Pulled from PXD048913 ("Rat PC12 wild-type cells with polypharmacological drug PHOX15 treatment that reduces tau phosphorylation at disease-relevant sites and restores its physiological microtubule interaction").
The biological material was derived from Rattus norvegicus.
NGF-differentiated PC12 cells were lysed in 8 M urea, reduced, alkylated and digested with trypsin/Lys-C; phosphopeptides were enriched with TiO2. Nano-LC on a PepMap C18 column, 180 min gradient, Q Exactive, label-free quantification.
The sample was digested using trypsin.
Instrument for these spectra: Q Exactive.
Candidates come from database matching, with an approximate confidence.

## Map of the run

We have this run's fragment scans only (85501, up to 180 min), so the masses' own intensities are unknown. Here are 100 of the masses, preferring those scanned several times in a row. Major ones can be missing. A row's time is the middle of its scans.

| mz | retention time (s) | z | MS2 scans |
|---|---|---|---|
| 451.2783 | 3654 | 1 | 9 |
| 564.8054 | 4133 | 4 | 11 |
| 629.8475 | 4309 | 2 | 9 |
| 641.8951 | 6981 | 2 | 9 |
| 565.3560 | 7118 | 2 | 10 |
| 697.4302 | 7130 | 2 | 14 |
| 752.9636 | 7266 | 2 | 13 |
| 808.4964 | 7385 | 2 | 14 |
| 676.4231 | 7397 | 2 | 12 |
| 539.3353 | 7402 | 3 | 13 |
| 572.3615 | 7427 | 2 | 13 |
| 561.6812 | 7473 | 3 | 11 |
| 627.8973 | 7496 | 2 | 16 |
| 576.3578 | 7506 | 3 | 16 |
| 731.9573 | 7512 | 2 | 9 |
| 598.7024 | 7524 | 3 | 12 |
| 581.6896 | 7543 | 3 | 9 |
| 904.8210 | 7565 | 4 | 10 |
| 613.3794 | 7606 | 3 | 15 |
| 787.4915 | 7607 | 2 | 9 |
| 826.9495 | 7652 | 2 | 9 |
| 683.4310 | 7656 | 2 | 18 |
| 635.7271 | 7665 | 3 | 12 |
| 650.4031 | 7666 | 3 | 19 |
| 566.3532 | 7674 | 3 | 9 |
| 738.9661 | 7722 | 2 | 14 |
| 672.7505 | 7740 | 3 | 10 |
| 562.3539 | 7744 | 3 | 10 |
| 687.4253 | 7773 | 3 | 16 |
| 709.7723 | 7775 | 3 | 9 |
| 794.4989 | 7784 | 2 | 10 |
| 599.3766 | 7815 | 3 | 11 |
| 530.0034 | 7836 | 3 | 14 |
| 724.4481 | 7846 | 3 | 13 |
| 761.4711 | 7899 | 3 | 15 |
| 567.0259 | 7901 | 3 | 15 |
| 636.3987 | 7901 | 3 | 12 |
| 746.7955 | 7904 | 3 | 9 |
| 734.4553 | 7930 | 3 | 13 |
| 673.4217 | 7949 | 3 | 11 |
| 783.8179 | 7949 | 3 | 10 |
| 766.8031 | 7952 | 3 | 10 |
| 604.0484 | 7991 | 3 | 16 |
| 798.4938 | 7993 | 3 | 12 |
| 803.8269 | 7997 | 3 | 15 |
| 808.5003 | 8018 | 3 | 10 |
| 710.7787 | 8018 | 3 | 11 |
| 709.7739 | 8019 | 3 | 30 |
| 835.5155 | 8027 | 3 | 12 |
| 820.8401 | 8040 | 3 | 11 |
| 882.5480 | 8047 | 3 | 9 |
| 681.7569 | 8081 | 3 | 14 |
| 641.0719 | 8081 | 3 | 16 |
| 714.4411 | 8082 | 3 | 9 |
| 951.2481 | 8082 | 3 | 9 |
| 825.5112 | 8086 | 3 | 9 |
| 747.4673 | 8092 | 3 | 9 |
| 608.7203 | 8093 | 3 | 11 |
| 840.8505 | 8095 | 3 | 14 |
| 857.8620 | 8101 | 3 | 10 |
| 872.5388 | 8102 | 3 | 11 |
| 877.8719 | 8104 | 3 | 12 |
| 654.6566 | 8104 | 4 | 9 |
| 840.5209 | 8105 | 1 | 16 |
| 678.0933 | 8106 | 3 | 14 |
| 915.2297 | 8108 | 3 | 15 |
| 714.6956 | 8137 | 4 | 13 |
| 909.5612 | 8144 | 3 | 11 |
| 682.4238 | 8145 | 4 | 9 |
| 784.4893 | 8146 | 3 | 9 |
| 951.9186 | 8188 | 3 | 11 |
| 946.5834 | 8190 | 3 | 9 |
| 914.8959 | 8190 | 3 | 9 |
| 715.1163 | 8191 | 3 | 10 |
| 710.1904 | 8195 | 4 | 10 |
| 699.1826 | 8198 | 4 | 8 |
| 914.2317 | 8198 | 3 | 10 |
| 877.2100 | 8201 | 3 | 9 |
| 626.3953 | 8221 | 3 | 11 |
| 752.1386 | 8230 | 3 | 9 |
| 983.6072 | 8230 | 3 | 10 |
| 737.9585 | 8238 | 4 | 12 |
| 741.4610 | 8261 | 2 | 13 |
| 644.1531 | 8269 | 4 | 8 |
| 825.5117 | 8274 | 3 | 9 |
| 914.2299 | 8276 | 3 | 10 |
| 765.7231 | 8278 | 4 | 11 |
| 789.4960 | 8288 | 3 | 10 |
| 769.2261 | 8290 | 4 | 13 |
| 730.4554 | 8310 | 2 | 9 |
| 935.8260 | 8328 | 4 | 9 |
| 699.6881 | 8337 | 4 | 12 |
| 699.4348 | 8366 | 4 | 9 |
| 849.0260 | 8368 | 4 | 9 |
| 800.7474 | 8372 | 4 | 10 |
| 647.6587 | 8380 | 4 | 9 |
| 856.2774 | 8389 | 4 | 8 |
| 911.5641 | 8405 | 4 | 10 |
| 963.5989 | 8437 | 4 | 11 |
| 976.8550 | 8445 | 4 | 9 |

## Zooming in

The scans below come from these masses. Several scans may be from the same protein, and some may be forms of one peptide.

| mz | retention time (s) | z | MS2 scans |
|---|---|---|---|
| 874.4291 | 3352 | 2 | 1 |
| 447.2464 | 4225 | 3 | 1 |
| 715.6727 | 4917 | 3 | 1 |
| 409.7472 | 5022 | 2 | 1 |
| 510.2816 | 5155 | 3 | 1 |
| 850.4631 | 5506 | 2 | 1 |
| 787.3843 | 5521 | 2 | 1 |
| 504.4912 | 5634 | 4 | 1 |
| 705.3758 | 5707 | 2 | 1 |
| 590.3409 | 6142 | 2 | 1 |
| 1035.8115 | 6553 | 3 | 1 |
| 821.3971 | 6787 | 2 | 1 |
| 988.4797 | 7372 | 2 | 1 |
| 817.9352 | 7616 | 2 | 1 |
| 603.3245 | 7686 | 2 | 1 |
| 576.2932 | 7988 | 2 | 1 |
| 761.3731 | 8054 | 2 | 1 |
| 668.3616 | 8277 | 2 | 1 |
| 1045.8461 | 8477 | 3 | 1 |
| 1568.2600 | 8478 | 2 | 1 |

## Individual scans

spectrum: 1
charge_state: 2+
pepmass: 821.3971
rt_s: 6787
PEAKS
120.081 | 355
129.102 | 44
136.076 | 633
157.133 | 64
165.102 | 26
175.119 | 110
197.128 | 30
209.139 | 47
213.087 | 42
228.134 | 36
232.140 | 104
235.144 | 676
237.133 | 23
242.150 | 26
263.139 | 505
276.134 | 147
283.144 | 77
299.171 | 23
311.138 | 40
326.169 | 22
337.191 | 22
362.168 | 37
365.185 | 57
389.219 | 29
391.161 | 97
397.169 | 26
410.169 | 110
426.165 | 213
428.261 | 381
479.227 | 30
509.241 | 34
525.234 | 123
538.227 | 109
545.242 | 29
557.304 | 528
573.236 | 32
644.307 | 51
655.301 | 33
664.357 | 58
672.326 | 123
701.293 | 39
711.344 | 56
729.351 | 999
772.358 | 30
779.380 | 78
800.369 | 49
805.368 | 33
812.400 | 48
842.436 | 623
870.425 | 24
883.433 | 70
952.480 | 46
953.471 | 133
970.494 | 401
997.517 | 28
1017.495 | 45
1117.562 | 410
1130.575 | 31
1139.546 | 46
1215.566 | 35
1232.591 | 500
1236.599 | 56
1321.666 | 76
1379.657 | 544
Possible identities:
* VYFDFQIGDEPVGR (prob. 99%)
From: Peptidyl-prolyl cis-trans isomerase B (Ppib, P24368)
Assigned peaks:
- 120.081: imm(F)
- 136.076: imm(Y)
- 175.119: y(1)
- 197.128: internal PV
- 232.140: y(2)
- 235.144: a(2)
- 242.150: internal QI
- 263.139: b(2)
- 276.134: internal FQ
- 283.144: internal YF-CO
- 299.171: internal QIG
- 311.138: internal YF
- 326.169: internal EPV
- 389.219: internal FQI
- 391.161: internal DFQ
- 410.169: internal FDF
- 426.165: internal YFD
- 428.261: y(4)
- 525.234: b(4)
- 538.227: internal FDFQ
- 557.304: y(5)
- 573.236: internal YFDF
- 655.301: y(6)-NH3
- 672.326: y(6)
- 711.344: y(7)-H2O
- 729.351: y(7)
- 812.400: p-H2O++
- 842.436: y(8)
- 952.480: y(9)-H2O
- 953.471: y(9)-NH3
- 970.494: y(9)
- 1117.562: y(10)
- 1215.566: y(11)-NH3
- 1232.591: y(11)
- 1379.657: y(12)

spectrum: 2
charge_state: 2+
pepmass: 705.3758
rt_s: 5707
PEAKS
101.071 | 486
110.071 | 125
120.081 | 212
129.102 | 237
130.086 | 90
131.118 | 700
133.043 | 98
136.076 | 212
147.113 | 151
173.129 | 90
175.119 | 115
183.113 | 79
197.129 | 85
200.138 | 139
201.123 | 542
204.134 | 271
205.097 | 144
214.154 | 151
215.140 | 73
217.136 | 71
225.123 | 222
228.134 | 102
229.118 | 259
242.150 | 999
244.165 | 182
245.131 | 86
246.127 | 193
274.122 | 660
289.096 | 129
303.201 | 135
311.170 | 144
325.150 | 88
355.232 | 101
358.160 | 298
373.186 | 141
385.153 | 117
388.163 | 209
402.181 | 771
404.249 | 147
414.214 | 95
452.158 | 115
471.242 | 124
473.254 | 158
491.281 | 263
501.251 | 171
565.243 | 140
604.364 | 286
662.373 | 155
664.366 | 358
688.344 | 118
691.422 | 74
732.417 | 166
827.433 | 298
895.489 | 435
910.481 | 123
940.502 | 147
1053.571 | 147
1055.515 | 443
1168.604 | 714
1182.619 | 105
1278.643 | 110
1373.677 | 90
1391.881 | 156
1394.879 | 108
Possible identities:
* LQLC(+57.02)YQLSTVGK (prob. 99%)
From: Coatomer subunit alpha (Copa, G3V6T1)
Assigned peaks:
- 101.071: imm(Q)
- 129.102: y(1)-H2O
- 130.086: y(1)-NH3
- 133.043: imm(C(cam))
- 136.076: imm(Y)
- 147.113: y(1)
- 204.134: y(2)
- 214.154: a(2)
- 225.123: b(2)-NH3
- 242.150: b(2)
- 303.201: y(3)
- 355.232: b(3)
- 402.181: internal QLC(+57.02)
- 404.249: y(4)
- 452.158: internal C(+57.02)YQ
- 491.281: y(5)
- 565.243: internal QLC(+57.02)Y
- 604.364: y(6)
- 732.417: y(7)
- 895.489: y(8)
- 1055.515: y(9)
- 1168.604: y(10)
- 1278.643: y(11)-H2O

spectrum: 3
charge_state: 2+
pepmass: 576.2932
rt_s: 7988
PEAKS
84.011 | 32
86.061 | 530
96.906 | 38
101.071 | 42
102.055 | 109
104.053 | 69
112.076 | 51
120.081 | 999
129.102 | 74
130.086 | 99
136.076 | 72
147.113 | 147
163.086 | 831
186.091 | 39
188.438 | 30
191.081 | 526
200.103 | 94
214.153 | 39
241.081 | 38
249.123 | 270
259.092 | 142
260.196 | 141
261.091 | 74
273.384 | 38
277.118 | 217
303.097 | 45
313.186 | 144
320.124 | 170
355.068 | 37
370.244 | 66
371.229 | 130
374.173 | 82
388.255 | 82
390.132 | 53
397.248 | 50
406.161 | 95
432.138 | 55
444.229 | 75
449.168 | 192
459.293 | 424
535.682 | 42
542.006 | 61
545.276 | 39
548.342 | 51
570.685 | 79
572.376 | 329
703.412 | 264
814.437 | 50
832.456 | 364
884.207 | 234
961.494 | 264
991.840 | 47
Possible identities:
* (+43.01)-FEEMIAQIK (prob. 80%)
From: T-complex protein 1 subunit epsilon (Cct5, Q68FQ0), if the peptide is right
Assigned peaks:
- 101.071: imm(Q)
- 102.055: imm(E)
- 104.053: imm(M)
- 120.081: imm(F)
- 129.102: y(1)-H2O
- 130.086: y(1)-NH3
- 147.113: y(1)
- 163.086: a(1)
- 191.081: b(1)
- 200.103: internal AQ
- 241.081: internal EE-H2O
- 259.092: internal EE
- 260.196: y(2)
- 261.091: internal EM
- 313.186: internal IAQ
- 320.124: b(2)
- 370.244: y(3)-H2O
- 371.229: y(3)-NH3
- 374.173: internal EMI
- 388.255: y(3)
- 390.132: internal EEM
- 444.229: internal MIAQ
- 449.168: b(3)
- 459.293: y(4)
- 572.376: y(5)
- 703.412: y(6)
- 814.437: y(7)-H2O
- 832.456: y(7)
- 961.494: y(8)

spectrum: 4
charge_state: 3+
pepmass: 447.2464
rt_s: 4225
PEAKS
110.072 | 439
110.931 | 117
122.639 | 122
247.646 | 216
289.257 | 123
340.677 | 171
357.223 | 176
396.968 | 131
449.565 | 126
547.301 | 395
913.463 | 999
Possible identities:
* RSLHDALC(+57.02)VIR (prob. 45%)
* RSIHDALC(+57.02)VIR (prob. 45%)
From: T-complex protein 1 subunit epsilon (Cct5, Q68FQ0) (or a close relative)
Assigned peaks (first sequence):
- 110.072: imm(H)
- 247.646: b(4)++
- 340.677: b(6)++
- 357.223: b(3)
- 547.301: y(4)

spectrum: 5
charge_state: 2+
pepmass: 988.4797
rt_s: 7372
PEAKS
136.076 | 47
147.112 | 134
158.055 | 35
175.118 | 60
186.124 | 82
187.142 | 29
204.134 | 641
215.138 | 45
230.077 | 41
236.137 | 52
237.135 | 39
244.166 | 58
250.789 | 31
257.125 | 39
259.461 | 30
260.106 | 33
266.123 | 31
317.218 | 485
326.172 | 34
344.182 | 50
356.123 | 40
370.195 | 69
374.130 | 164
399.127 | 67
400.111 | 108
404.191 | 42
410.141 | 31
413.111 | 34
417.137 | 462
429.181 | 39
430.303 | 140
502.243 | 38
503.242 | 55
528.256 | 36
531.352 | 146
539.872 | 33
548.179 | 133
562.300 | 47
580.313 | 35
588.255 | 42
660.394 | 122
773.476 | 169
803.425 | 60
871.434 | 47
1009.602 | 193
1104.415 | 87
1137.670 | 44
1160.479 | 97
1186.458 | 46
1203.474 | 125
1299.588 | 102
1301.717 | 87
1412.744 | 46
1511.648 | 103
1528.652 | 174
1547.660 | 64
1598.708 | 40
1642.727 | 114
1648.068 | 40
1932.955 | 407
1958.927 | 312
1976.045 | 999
Possible identities:
* (+43.01)-GSNDMQYQHVIETLIGK (prob. 80%)
From: T-complex protein 1 subunit epsilon (Cct5, Q68FQ0), if the peptide is right
Assigned peaks:
- 136.076: imm(Y)
- 147.112: y(1)
- 186.124: y(2)-H2O
- 187.142: internal TL-CO
- 204.134: y(2)
- 215.138: internal TL
- 230.077: internal ND
- 237.135: internal HV
- 260.106: internal MQ
- 266.123: internal QH
- 317.218: y(3)
- 326.172: internal IET-H2O
- 344.182: internal IET
- 399.127: b(4)-H2O
- 400.111: b(4)-NH3
- 417.137: b(4)
- 430.303: y(4)
- 528.256: internal YQHV
- 531.352: y(5)
- 548.179: b(5)
- 660.394: y(6)
- 773.476: y(7)
- 1009.602: y(9)
- 1104.415: b(9)
- 1137.670: y(10)
- 1186.458: b(10)-NH3
- 1203.474: b(10)
- 1528.652: b(13)-H2O
- 1642.727: b(14)-NH3

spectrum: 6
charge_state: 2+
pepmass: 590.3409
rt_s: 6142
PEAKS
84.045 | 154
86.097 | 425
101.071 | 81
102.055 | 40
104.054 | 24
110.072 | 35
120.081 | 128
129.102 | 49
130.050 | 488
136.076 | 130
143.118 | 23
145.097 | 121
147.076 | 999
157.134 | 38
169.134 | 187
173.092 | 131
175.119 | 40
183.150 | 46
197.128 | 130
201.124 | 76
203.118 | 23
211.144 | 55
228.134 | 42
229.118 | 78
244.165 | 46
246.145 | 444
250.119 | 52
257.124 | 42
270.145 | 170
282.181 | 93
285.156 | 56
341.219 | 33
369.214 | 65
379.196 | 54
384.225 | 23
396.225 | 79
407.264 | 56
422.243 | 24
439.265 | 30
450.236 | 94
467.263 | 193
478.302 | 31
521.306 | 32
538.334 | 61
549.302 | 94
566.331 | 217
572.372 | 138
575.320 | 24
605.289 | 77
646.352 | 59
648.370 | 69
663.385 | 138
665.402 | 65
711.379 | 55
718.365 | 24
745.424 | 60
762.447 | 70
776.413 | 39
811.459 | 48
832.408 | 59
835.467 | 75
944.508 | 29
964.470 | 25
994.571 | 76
Possible identities:
* TAPVPLANAVVQ (prob. 99%)
From: MYG1 exonuclease (Myg1, Q641W2)
Assigned peaks:
- 84.045: imm(Q-NH3)
- 86.097: imm(L/I)
- 101.071: imm(Q)
- 130.050: y(1)-NH3
- 145.097: a(2)
- 147.076: y(1)
- 169.134: internal PV-CO
- 173.092: b(2)
- 183.150: internal PL-CO
- 197.128: internal PV
- 211.144: internal PL
- 228.134: y(2)-H2O
- 229.118: y(2)-NH3
- 246.145: y(2)
- 257.124: internal ANA
- 270.145: b(3)
- 282.181: internal PLA
- 285.156: internal NAV
- 341.219: a(4)
- 369.214: b(4)
- 384.225: internal NAVV
- 396.225: internal PLAN
- 407.264: internal PVPL
- 467.263: internal PLANA
- 478.302: internal PVPLA
- 566.331: internal PLANAV
- 835.467: b(9)

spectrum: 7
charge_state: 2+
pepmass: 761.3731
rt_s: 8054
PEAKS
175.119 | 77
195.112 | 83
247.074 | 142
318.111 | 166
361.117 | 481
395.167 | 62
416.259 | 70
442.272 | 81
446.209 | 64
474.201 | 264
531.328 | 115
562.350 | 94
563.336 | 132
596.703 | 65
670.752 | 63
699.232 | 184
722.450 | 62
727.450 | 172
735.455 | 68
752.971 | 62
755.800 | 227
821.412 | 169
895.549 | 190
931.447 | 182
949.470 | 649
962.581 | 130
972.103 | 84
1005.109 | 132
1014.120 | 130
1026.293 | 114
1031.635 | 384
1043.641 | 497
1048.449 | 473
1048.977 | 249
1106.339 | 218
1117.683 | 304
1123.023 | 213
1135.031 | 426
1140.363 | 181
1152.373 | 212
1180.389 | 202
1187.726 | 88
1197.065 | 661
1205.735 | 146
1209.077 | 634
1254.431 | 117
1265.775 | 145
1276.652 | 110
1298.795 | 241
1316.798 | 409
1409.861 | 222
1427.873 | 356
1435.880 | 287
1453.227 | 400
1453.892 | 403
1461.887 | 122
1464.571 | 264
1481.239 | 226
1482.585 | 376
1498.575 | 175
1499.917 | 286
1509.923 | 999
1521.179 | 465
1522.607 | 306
Possible identities:
* (+43.01)-AMDLVQEEFLQR (prob. 40%)
From: MYG1 exonuclease (Myg1, Q641W2), if the peptide is right
Assigned peaks:
- 175.119: y(1)
- 361.117: b(3)
- 416.259: y(3)
- 446.209: a(4)
- 474.201: b(4)
- 563.336: y(4)
- 821.412: y(6)
- 949.470: y(7)
- 1276.652: y(10)

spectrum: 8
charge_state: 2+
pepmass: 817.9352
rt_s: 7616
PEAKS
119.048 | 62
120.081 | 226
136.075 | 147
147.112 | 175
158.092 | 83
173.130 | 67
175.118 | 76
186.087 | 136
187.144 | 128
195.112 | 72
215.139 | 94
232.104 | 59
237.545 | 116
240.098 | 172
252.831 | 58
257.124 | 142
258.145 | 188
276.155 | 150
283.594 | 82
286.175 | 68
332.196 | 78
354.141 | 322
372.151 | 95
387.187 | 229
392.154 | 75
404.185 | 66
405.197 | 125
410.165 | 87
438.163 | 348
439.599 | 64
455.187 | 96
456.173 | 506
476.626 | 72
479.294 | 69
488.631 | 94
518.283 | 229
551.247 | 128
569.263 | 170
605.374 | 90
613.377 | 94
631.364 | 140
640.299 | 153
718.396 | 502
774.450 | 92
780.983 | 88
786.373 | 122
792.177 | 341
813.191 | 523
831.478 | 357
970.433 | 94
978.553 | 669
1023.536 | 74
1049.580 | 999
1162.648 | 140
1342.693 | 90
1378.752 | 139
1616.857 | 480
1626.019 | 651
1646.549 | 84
Possible identities:
* QGADTLAFISLLEEK (prob. 99%)
From: Metaxin (LOC295241, A6J6C9)
Assigned peaks:
- 120.081: imm(F)
- 147.112: y(1)
- 158.092: a(2)
- 186.087: b(2)
- 187.144: internal TL-CO
- 215.139: internal TL
- 240.098: b(3)-NH3
- 257.124: b(3)
- 258.145: y(2)-H2O
- 276.155: y(2)
- 286.175: internal TLA
- 332.196: internal LAF
- 354.141: b(4)-H2O
- 372.151: b(4)
- 387.187: y(3)-H2O
- 405.197: y(3)
- 455.187: b(5)-H2O
- 456.173: b(5)-NH3
- 518.283: y(4)
- 631.364: y(5)
- 640.299: b(7)-NH3
- 718.396: y(6)
- 786.373: b(8)-H2O
- 831.478: y(7)
- 978.553: y(8)
- 1049.580: y(9)
- 1342.693: b(13)-NH3
- 1378.752: y(12)

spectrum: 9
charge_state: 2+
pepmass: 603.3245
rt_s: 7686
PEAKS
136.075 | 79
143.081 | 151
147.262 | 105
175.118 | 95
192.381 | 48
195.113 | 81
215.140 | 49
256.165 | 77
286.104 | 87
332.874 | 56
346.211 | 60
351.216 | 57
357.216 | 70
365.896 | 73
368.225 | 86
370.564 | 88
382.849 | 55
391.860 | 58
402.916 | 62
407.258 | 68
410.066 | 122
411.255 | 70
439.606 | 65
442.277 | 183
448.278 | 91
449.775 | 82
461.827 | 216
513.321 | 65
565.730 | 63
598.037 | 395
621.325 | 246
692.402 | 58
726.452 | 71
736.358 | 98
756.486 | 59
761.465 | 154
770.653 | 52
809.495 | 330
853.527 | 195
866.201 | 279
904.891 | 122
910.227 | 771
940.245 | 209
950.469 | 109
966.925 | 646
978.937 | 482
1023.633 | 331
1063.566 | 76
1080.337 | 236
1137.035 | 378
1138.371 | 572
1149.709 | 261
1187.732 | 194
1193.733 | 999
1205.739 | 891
Possible identities:
* (+43.01)-VLTIDPTEFK (prob. 40%)
From: Coatomer subunit alpha (Copa, G3V6T1), if the peptide is right
Assigned peaks:
- 143.081: b(1)
- 256.165: b(2)
- 357.216: b(3)
- 621.325: y(5)
- 736.358: y(6)
- 950.469: y(8)
- 1063.566: y(9)

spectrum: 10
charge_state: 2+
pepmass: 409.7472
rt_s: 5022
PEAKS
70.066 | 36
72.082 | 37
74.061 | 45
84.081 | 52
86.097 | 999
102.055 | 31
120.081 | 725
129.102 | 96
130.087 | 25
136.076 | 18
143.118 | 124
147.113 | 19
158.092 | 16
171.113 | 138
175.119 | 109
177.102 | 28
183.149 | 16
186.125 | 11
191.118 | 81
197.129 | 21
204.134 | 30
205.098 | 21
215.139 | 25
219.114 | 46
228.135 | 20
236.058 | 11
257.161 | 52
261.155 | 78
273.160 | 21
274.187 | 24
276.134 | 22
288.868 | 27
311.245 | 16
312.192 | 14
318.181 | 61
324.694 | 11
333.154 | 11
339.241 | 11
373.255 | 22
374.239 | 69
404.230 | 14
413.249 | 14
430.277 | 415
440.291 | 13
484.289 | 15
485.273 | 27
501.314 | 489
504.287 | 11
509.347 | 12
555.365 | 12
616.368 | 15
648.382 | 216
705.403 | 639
Possible identities:
* LGFAGVVR (prob. 99%)
From: T-complex protein 1 subunit epsilon (Cct5, Q68FQ0)
Assigned peaks:
- 72.082: imm(V)
- 86.097: imm(L/I)
- 120.081: imm(F)
- 143.118: a(2)
- 158.092: y(1)-NH3
- 171.113: b(2)
- 175.119: y(1)
- 177.102: internal GF-CO
- 191.118: internal FA-CO
- 205.098: internal GF
- 219.114: internal FA
- 228.135: internal AGV
- 257.161: y(2)-NH3
- 274.187: y(2)
- 276.134: internal GFA
- 318.181: b(3)
- 324.694: y(6)++
- 333.154: internal GFAG
- 373.255: y(3)
- 413.249: y(4)-NH3
- 430.277: y(4)
- 484.289: y(5)-NH3
- 501.314: y(5)
- 648.382: y(6)
- 705.403: y(7)
Likely co-fragmented peptide: GIKPITLELGGK (3+, m/z 409.25): y(1) 147.113, y(2) 204.134, y(3) 261.155, y(4) 374.239, b(5) 509.347, y(6) 616.368

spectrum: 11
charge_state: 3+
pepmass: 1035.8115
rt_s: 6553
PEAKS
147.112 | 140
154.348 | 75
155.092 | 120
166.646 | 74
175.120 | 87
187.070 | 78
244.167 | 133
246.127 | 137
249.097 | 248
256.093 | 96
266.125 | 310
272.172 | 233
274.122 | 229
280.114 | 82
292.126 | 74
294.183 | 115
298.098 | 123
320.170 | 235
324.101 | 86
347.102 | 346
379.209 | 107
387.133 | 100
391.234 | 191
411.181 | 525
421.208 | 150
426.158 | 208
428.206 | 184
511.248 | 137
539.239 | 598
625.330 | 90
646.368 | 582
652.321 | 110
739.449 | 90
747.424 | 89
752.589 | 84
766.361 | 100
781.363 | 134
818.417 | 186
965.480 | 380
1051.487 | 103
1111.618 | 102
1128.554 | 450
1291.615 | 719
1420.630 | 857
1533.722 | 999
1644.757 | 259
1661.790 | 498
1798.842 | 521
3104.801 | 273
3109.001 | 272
Possible identities: no confident match
Part of the spectrum fits: IC(+57.02)HQIEYYFGDFNLPR (2+, m/z 1036.49): y(1) 175.120, y(2) 272.172, b(2) 274.122, b(3) 411.181, b(4) 539.239, y(5) 646.368, b(5) 652.321, b(6) 781.363, y(7) 818.417, y(8) 965.480, y(9) 1128.554, y(10) 1291.615, y(13) 1661.790

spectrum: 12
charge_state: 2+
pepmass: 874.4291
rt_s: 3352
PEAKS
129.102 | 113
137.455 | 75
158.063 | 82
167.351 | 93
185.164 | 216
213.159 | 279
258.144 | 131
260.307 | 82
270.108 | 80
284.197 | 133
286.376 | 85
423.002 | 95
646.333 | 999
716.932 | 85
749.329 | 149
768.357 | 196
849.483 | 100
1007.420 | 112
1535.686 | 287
Possible identities:
* LVAESLKEESQEEEK (prob. 90%)
From: Anoctamin (Ano10, A0ABK0LE79)
Assigned peaks:
- 129.102: y(1)-H2O
- 185.164: a(2)
- 213.159: b(2)
- 258.144: y(2)-H2O
- 284.197: b(3)
- 749.329: y(6)
- 768.357: y(13)++
- 1007.420: y(8)
- 1535.686: y(13)

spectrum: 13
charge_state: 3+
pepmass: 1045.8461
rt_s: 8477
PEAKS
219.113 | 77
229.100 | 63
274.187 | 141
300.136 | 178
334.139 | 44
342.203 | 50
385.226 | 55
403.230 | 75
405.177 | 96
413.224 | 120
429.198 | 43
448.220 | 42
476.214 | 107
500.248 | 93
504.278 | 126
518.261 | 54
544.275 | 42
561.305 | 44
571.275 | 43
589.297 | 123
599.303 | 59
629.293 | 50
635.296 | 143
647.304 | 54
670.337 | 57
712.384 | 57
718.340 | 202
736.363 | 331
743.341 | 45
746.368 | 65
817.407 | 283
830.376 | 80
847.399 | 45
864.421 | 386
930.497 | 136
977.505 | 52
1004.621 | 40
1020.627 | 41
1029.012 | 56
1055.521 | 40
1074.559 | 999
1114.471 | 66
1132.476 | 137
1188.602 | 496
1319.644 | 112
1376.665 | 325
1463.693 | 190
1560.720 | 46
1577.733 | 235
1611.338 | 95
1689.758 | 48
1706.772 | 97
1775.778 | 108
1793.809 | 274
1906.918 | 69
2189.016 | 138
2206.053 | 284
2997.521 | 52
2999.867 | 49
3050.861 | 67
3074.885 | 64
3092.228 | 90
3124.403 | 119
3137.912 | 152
Possible identities:
* AFADALEVIPMALSENSGMNPIQTMTEVR (prob. 99%)
From: T-complex protein 1 subunit epsilon (Cct5, Q68FQ0)
Assigned peaks:
- 219.113: b(2)
- 229.100: internal PM
- 274.187: y(2)
- 300.136: internal PMA
- 334.139: internal FAD
- 342.203: internal LEV
- 403.230: y(3)
- 405.177: b(4)
- 413.224: internal IPMA
- 429.198: internal DALE
- 448.220: a(5)
- 476.214: b(5)
- 504.278: y(4)
- 561.305: a(6)
- 589.297: b(6)
- 629.293: internal PMALSE
- 718.340: b(7)
- 736.363: y(6)
- 817.407: b(8)
- 847.399: y(7)-NH3
- 864.421: y(7)
- 930.497: b(9)
- 977.505: y(8)
- 1074.559: y(9)
- 1188.602: y(10)
- 1319.644: y(11)
- 1376.665: y(12)
- 1463.693: y(13)
- 1560.720: y(14)-NH3
- 1577.733: y(14)
- 1689.758: y(15)-NH3
- 1706.772: y(15)
- 1793.809: y(16)
- 1906.918: y(17)
- 2189.016: y(20)-NH3
- 2206.053: y(20)

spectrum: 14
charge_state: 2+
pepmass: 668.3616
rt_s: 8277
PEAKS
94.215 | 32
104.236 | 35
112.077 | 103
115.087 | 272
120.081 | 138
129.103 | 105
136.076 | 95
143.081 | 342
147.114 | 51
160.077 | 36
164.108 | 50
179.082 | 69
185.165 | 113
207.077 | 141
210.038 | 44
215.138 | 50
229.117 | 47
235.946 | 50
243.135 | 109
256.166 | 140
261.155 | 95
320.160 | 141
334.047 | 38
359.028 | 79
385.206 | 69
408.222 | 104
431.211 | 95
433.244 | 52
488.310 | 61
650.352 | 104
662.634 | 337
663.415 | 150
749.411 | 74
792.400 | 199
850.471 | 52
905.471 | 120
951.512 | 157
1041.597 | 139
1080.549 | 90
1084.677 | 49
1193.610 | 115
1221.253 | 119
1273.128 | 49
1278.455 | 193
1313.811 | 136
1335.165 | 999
Possible identities:
* (+43.01)-VLETTVEIFNK (prob. 85%)
From: Vacuolar protein sorting-associated protein 35 (Vps35, A0A8I6AI89)
Assigned peaks:
- 115.087: a(1)
- 120.081: imm(F)
- 129.103: y(1)-H2O
- 143.081: b(1)
- 147.114: y(1)
- 256.166: b(2)
- 261.155: y(2)
- 385.206: b(3)
- 408.222: y(3)
- 431.211: internal ETTV
- 650.352: y(5)
- 749.411: y(6)
- 850.471: y(7)
- 951.512: y(8)
- 1080.549: y(9)

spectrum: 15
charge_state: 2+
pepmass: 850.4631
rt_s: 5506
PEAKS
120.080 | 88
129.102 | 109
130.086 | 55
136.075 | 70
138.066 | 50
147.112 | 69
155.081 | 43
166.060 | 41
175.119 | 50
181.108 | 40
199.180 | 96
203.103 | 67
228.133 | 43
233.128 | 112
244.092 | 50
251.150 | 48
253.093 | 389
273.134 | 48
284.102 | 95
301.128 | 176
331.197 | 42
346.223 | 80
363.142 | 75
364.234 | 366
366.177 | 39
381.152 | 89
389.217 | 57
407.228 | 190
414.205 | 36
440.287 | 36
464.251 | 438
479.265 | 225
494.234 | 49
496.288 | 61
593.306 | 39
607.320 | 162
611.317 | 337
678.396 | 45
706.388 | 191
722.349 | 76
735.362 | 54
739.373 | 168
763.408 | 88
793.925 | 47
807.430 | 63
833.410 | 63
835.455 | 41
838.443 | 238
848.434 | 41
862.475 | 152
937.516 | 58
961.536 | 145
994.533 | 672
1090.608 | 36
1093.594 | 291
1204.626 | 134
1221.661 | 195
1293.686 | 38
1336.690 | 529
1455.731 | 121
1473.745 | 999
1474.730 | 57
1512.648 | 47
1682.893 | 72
Possible identities:
* LLHDQVGVVQFGPYK (prob. 99%)
From: Coatomer subunit alpha (Copa, G3V6T1)
Assigned peaks:
- 120.080: imm(F)
- 129.102: y(1)-H2O
- 130.086: y(1)-NH3
- 136.075: imm(Y)
- 147.112: y(1)
- 155.081: internal GP
- 199.180: a(2)
- 228.133: internal QV
- 244.092: internal DQ
- 251.150: internal LH
- 253.093: internal HD
- 346.223: b(3)-H2O
- 364.234: b(3)
- 366.177: internal LHD
- 381.152: internal HDQ
- 389.217: y(3)-H2O
- 407.228: y(3)
- 464.251: y(4)
- 479.265: b(4)
- 494.234: internal LHDQ
- 607.320: b(5)
- 611.317: y(5)
- 678.396: a(6)
- 706.388: b(6)
- 722.349: y(6)-NH3
- 739.373: y(6)
- 763.408: b(7)
- 793.925: y(14)++
- 838.443: y(7)
- 862.475: b(8)
- 937.516: y(8)
- 961.536: b(9)
- 994.533: y(9)
- 1093.594: y(10)
- 1204.626: y(11)-NH3
- 1221.661: y(11)
- 1293.686: b(12)
- 1336.690: y(12)
- 1455.731: y(13)-H2O
- 1473.745: y(13)

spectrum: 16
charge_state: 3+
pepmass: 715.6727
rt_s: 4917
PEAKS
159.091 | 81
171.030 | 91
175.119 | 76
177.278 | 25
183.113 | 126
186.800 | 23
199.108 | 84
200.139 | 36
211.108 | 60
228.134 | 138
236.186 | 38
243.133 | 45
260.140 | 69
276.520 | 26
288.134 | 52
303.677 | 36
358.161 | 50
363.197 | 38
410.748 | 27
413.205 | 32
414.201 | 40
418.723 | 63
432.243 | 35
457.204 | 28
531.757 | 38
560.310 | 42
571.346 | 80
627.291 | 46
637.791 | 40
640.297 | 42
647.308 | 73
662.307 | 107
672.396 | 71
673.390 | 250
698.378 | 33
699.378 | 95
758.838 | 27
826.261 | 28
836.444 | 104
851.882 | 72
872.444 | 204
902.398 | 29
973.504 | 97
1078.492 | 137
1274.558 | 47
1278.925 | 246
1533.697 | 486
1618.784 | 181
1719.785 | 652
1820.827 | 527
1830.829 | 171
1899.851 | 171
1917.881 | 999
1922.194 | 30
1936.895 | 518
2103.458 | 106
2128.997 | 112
Possible identities:
* LNPTWNQPDQDTEAGFRR (prob. 90%)
From: MYG1 exonuclease (Myg1, Q641W2)
Assigned peaks:
- 159.091: imm(W)
- 175.119: y(1)
- 199.108: internal PT
- 200.139: a(2)
- 211.108: b(2)-NH3
- 228.134: b(2)
- 260.140: internal TW-CO
- 288.134: internal TW
- 303.677: y(5)++
- 418.723: y(7)++
- 531.757: y(9)-NH3++
- 627.291: internal PTWNQ
- 637.791: y(11)-NH3++
- 758.838: y(13)-NH3++
- 836.444: y(7)
- 851.882: y(14)-NH3++
- 902.398: y(15)-NH3++
- 1533.697: y(13)
- 1719.785: y(14)
- 1820.827: y(15)
- 1917.881: y(16)
Likely co-fragmented peptide: IEDVTPIPSDSTR (2+, m/z 715.36): b(2) 243.133, b(3) 358.161, y(3) 363.197, y(6) 662.307, y(8) 872.444

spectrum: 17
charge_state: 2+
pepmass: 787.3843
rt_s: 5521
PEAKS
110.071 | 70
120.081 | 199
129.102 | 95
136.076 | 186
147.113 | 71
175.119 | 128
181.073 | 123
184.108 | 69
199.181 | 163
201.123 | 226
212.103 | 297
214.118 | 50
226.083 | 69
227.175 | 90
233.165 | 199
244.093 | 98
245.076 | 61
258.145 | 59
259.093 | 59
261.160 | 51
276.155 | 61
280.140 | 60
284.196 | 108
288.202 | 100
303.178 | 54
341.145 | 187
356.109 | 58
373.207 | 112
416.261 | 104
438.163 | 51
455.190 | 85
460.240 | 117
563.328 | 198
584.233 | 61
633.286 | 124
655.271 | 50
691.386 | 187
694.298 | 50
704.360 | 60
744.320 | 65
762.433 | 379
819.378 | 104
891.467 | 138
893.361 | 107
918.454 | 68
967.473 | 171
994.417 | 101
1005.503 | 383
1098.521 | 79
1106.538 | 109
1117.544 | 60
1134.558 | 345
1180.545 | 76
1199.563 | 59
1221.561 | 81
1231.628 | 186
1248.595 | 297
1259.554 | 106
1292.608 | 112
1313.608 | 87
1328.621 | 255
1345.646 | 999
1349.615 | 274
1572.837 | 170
Possible identities:
* FLNTMSAYSVSPEK (prob. 98%)
From: Lysophosphatidic acid phosphatase type 6 (Acp6, F6Q1U6)
Assigned peaks:
- 120.081: imm(F)
- 129.102: y(1)-H2O
- 136.076: imm(Y)
- 147.113: y(1)
- 233.165: a(2)
- 258.145: y(2)-H2O
- 261.160: b(2)
- 276.155: y(2)
- 373.207: y(3)
- 460.240: y(4)
- 967.473: y(9)
- 1098.521: y(10)
- 1199.563: y(11)
- 1313.608: y(12)

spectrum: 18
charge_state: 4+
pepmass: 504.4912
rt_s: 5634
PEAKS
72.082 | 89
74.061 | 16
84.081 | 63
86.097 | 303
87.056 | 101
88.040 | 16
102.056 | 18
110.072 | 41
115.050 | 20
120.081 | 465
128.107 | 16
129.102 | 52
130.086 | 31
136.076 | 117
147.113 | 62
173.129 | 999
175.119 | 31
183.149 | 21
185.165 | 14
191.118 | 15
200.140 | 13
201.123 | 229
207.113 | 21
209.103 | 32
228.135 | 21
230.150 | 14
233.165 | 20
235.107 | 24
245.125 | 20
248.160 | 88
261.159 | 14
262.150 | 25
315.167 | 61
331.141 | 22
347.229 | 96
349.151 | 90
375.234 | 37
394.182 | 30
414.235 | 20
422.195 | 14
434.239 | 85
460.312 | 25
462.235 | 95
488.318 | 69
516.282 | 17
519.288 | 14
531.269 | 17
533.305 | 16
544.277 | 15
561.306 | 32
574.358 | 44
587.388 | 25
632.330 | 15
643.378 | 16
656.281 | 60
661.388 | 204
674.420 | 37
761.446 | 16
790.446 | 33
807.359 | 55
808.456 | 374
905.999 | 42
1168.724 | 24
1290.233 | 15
Possible identities:
* HFHPLFEYFDYESRK (prob. 90%)
From: Vacuolar protein sorting-associated protein 35 (Vps35, A0A8I6AI89)
Assigned peaks:
- 74.061: y(1)++
- 84.081: imm(K-NH3)
- 86.097: imm(L/I)
- 88.040: imm(D)
- 102.056: imm(E)
- 110.072: imm(H)
- 120.081: imm(F)
- 129.102: y(1)-H2O
- 130.086: y(1)-NH3
- 136.076: imm(Y)
- 147.113: y(1)
- 422.195: b(3)
- 519.288: y(4)
- 632.330: b(5)
Likely co-fragmented peptide: AHNAFDPSSVLLSR (3+, m/z 505.26): y(1) 175.119, b(2) 209.103, y(2) 262.150, y(3) 375.234, b(4) 394.182, y(4) 488.318, y(5) 587.388, b(6) 656.281, y(6) 674.420

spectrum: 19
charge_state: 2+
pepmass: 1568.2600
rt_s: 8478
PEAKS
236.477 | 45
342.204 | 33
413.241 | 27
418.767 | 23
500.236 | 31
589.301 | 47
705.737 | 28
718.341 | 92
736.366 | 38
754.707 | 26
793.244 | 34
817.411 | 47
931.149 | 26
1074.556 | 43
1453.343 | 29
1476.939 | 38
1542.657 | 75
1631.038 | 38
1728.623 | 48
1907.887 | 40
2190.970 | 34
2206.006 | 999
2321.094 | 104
The same neutral mass as scan 13, at another charge and at about the same time. The peaks in common include scan 13's b(6), b(7), b(8), y(6), y(9) and y(20).
Possible identities:
* AFADALEVIPMALSENSGMNPIQTMTEVR (prob. 60%)
From: T-complex protein 1 subunit epsilon (Cct5, Q68FQ0), if the peptide is right
Assigned peaks:
- 342.204: internal LEV
- 413.241: internal ALEV
- 589.301: b(6)
- 718.341: b(7)
- 736.366: y(6)
- 817.411: b(8)
- 1074.556: y(9)
- 2206.006: y(20)

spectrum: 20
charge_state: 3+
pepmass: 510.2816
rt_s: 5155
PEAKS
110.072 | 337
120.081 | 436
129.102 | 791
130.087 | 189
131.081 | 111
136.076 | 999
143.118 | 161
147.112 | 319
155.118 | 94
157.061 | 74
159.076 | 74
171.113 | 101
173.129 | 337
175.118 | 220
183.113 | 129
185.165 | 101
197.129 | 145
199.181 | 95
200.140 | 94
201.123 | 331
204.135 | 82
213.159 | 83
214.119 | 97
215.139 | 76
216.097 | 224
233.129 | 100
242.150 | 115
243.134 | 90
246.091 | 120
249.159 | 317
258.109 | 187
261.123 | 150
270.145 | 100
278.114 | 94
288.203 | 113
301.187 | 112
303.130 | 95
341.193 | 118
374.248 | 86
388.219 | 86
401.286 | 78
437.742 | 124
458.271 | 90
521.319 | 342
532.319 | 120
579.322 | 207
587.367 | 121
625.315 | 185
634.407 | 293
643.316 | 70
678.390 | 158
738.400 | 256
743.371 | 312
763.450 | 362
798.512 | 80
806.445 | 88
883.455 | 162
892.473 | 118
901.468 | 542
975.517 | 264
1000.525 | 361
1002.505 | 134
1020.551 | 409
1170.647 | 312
Possible identities:
* LSSAGLVYLHFGHK (prob. 99%)
From: MYG1 exonuclease (Myg1, Q641W2)
Assigned peaks:
- 110.072: imm(H)
- 120.081: imm(F)
- 129.102: y(1)-H2O
- 130.087: y(1)-NH3
- 136.076: imm(Y)
- 147.112: y(1)
- 173.129: a(2)
- 183.113: b(2)-H2O
- 201.123: b(2)
- 216.097: internal SAG
- 242.150: internal AGL
- 270.145: b(3)-H2O
- 303.130: internal SSAG
- 341.193: y(3)
- 625.315: y(5)
- 738.400: y(6)
- 901.468: y(7)
- 1000.525: y(8)
- 1170.647: y(10)

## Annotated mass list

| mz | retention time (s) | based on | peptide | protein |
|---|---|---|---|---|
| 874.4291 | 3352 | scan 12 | LVAESLKEESQEEEK | Ano10 |
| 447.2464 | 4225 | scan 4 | RSLHDALC(+57.02)VIR (I or L uncertain) | Cct5 (or a close relative) |
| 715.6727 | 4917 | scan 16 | LNPTWNQPDQDTEAGFRR | Myg1 |
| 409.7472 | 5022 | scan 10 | LGFAGVVR | Cct5 |
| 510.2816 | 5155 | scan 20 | LSSAGLVYLHFGHK | Myg1 |
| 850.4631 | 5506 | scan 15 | LLHDQVGVVQFGPYK | Copa |
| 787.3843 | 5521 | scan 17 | FLNTMSAYSVSPEK | Acp6 |
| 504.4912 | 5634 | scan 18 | HFHPLFEYFDYESRK | Vps35 |
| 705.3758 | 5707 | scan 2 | LQLC(+57.02)YQLSTVGK | Copa |
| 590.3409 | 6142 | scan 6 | TAPVPLANAVVQ | Myg1 |
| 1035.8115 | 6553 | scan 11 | unassigned | - |
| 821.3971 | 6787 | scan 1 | VYFDFQIGDEPVGR | Ppib |
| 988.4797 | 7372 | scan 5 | (+43.01)-GSNDMQYQHVIETLIGK (uncertain) | Cct5, if the peptide is right |
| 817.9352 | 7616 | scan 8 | QGADTLAFISLLEEK | Metaxin (A6J6C9) |
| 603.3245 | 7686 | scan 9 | (+43.01)-VLTIDPTEFK (only a guess) | Copa, if the peptide is right |
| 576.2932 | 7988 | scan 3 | (+43.01)-FEEMIAQIK (uncertain) | Cct5, if the peptide is right |
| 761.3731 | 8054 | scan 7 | (+43.01)-AMDLVQEEFLQR (only a guess) | Myg1, if the peptide is right |
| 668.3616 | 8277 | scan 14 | (+43.01)-VLETTVEIFNK | Vps35 |
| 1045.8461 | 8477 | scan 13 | AFADALEVIPMALSENSGMNPIQTMTEVR | Cct5 |
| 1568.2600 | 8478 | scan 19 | AFADALEVIPMALSENSGMNPIQTMTEVR (uncertain) | Cct5, if the peptide is right |

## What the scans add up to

- Scans 2 and 15: 2 peptides of Coatomer subunit alpha (Copa, G3V6T1). These scans cover residues 945-959 and 1013-1024 of its 1227 residues. Scan 9 may belong here too.
- Scans 4, 10 and 13: 3 peptides of T-complex protein 1 subunit epsilon (Cct5, Q68FQ0). These scans cover residues 353-360, 400-410 and 450-478 of its 541 residues. 1 of the peptides could also come from a close relative. Scans 3, 5 and 19 may belong here too.
- Scans 6, 16 and 20: 3 peptides of MYG1 exonuclease (Myg1, Q641W2). These scans cover residues 129-142, 202-219 and 370-381 of its 381 residues. Scan 7 may belong here too.
- Scans 14 and 18: 2 peptides of Vacuolar protein sorting-associated protein 35 (Vps35, A0A8I6AI89). These scans cover residues 372-382 and 420-434 of its 796 residues.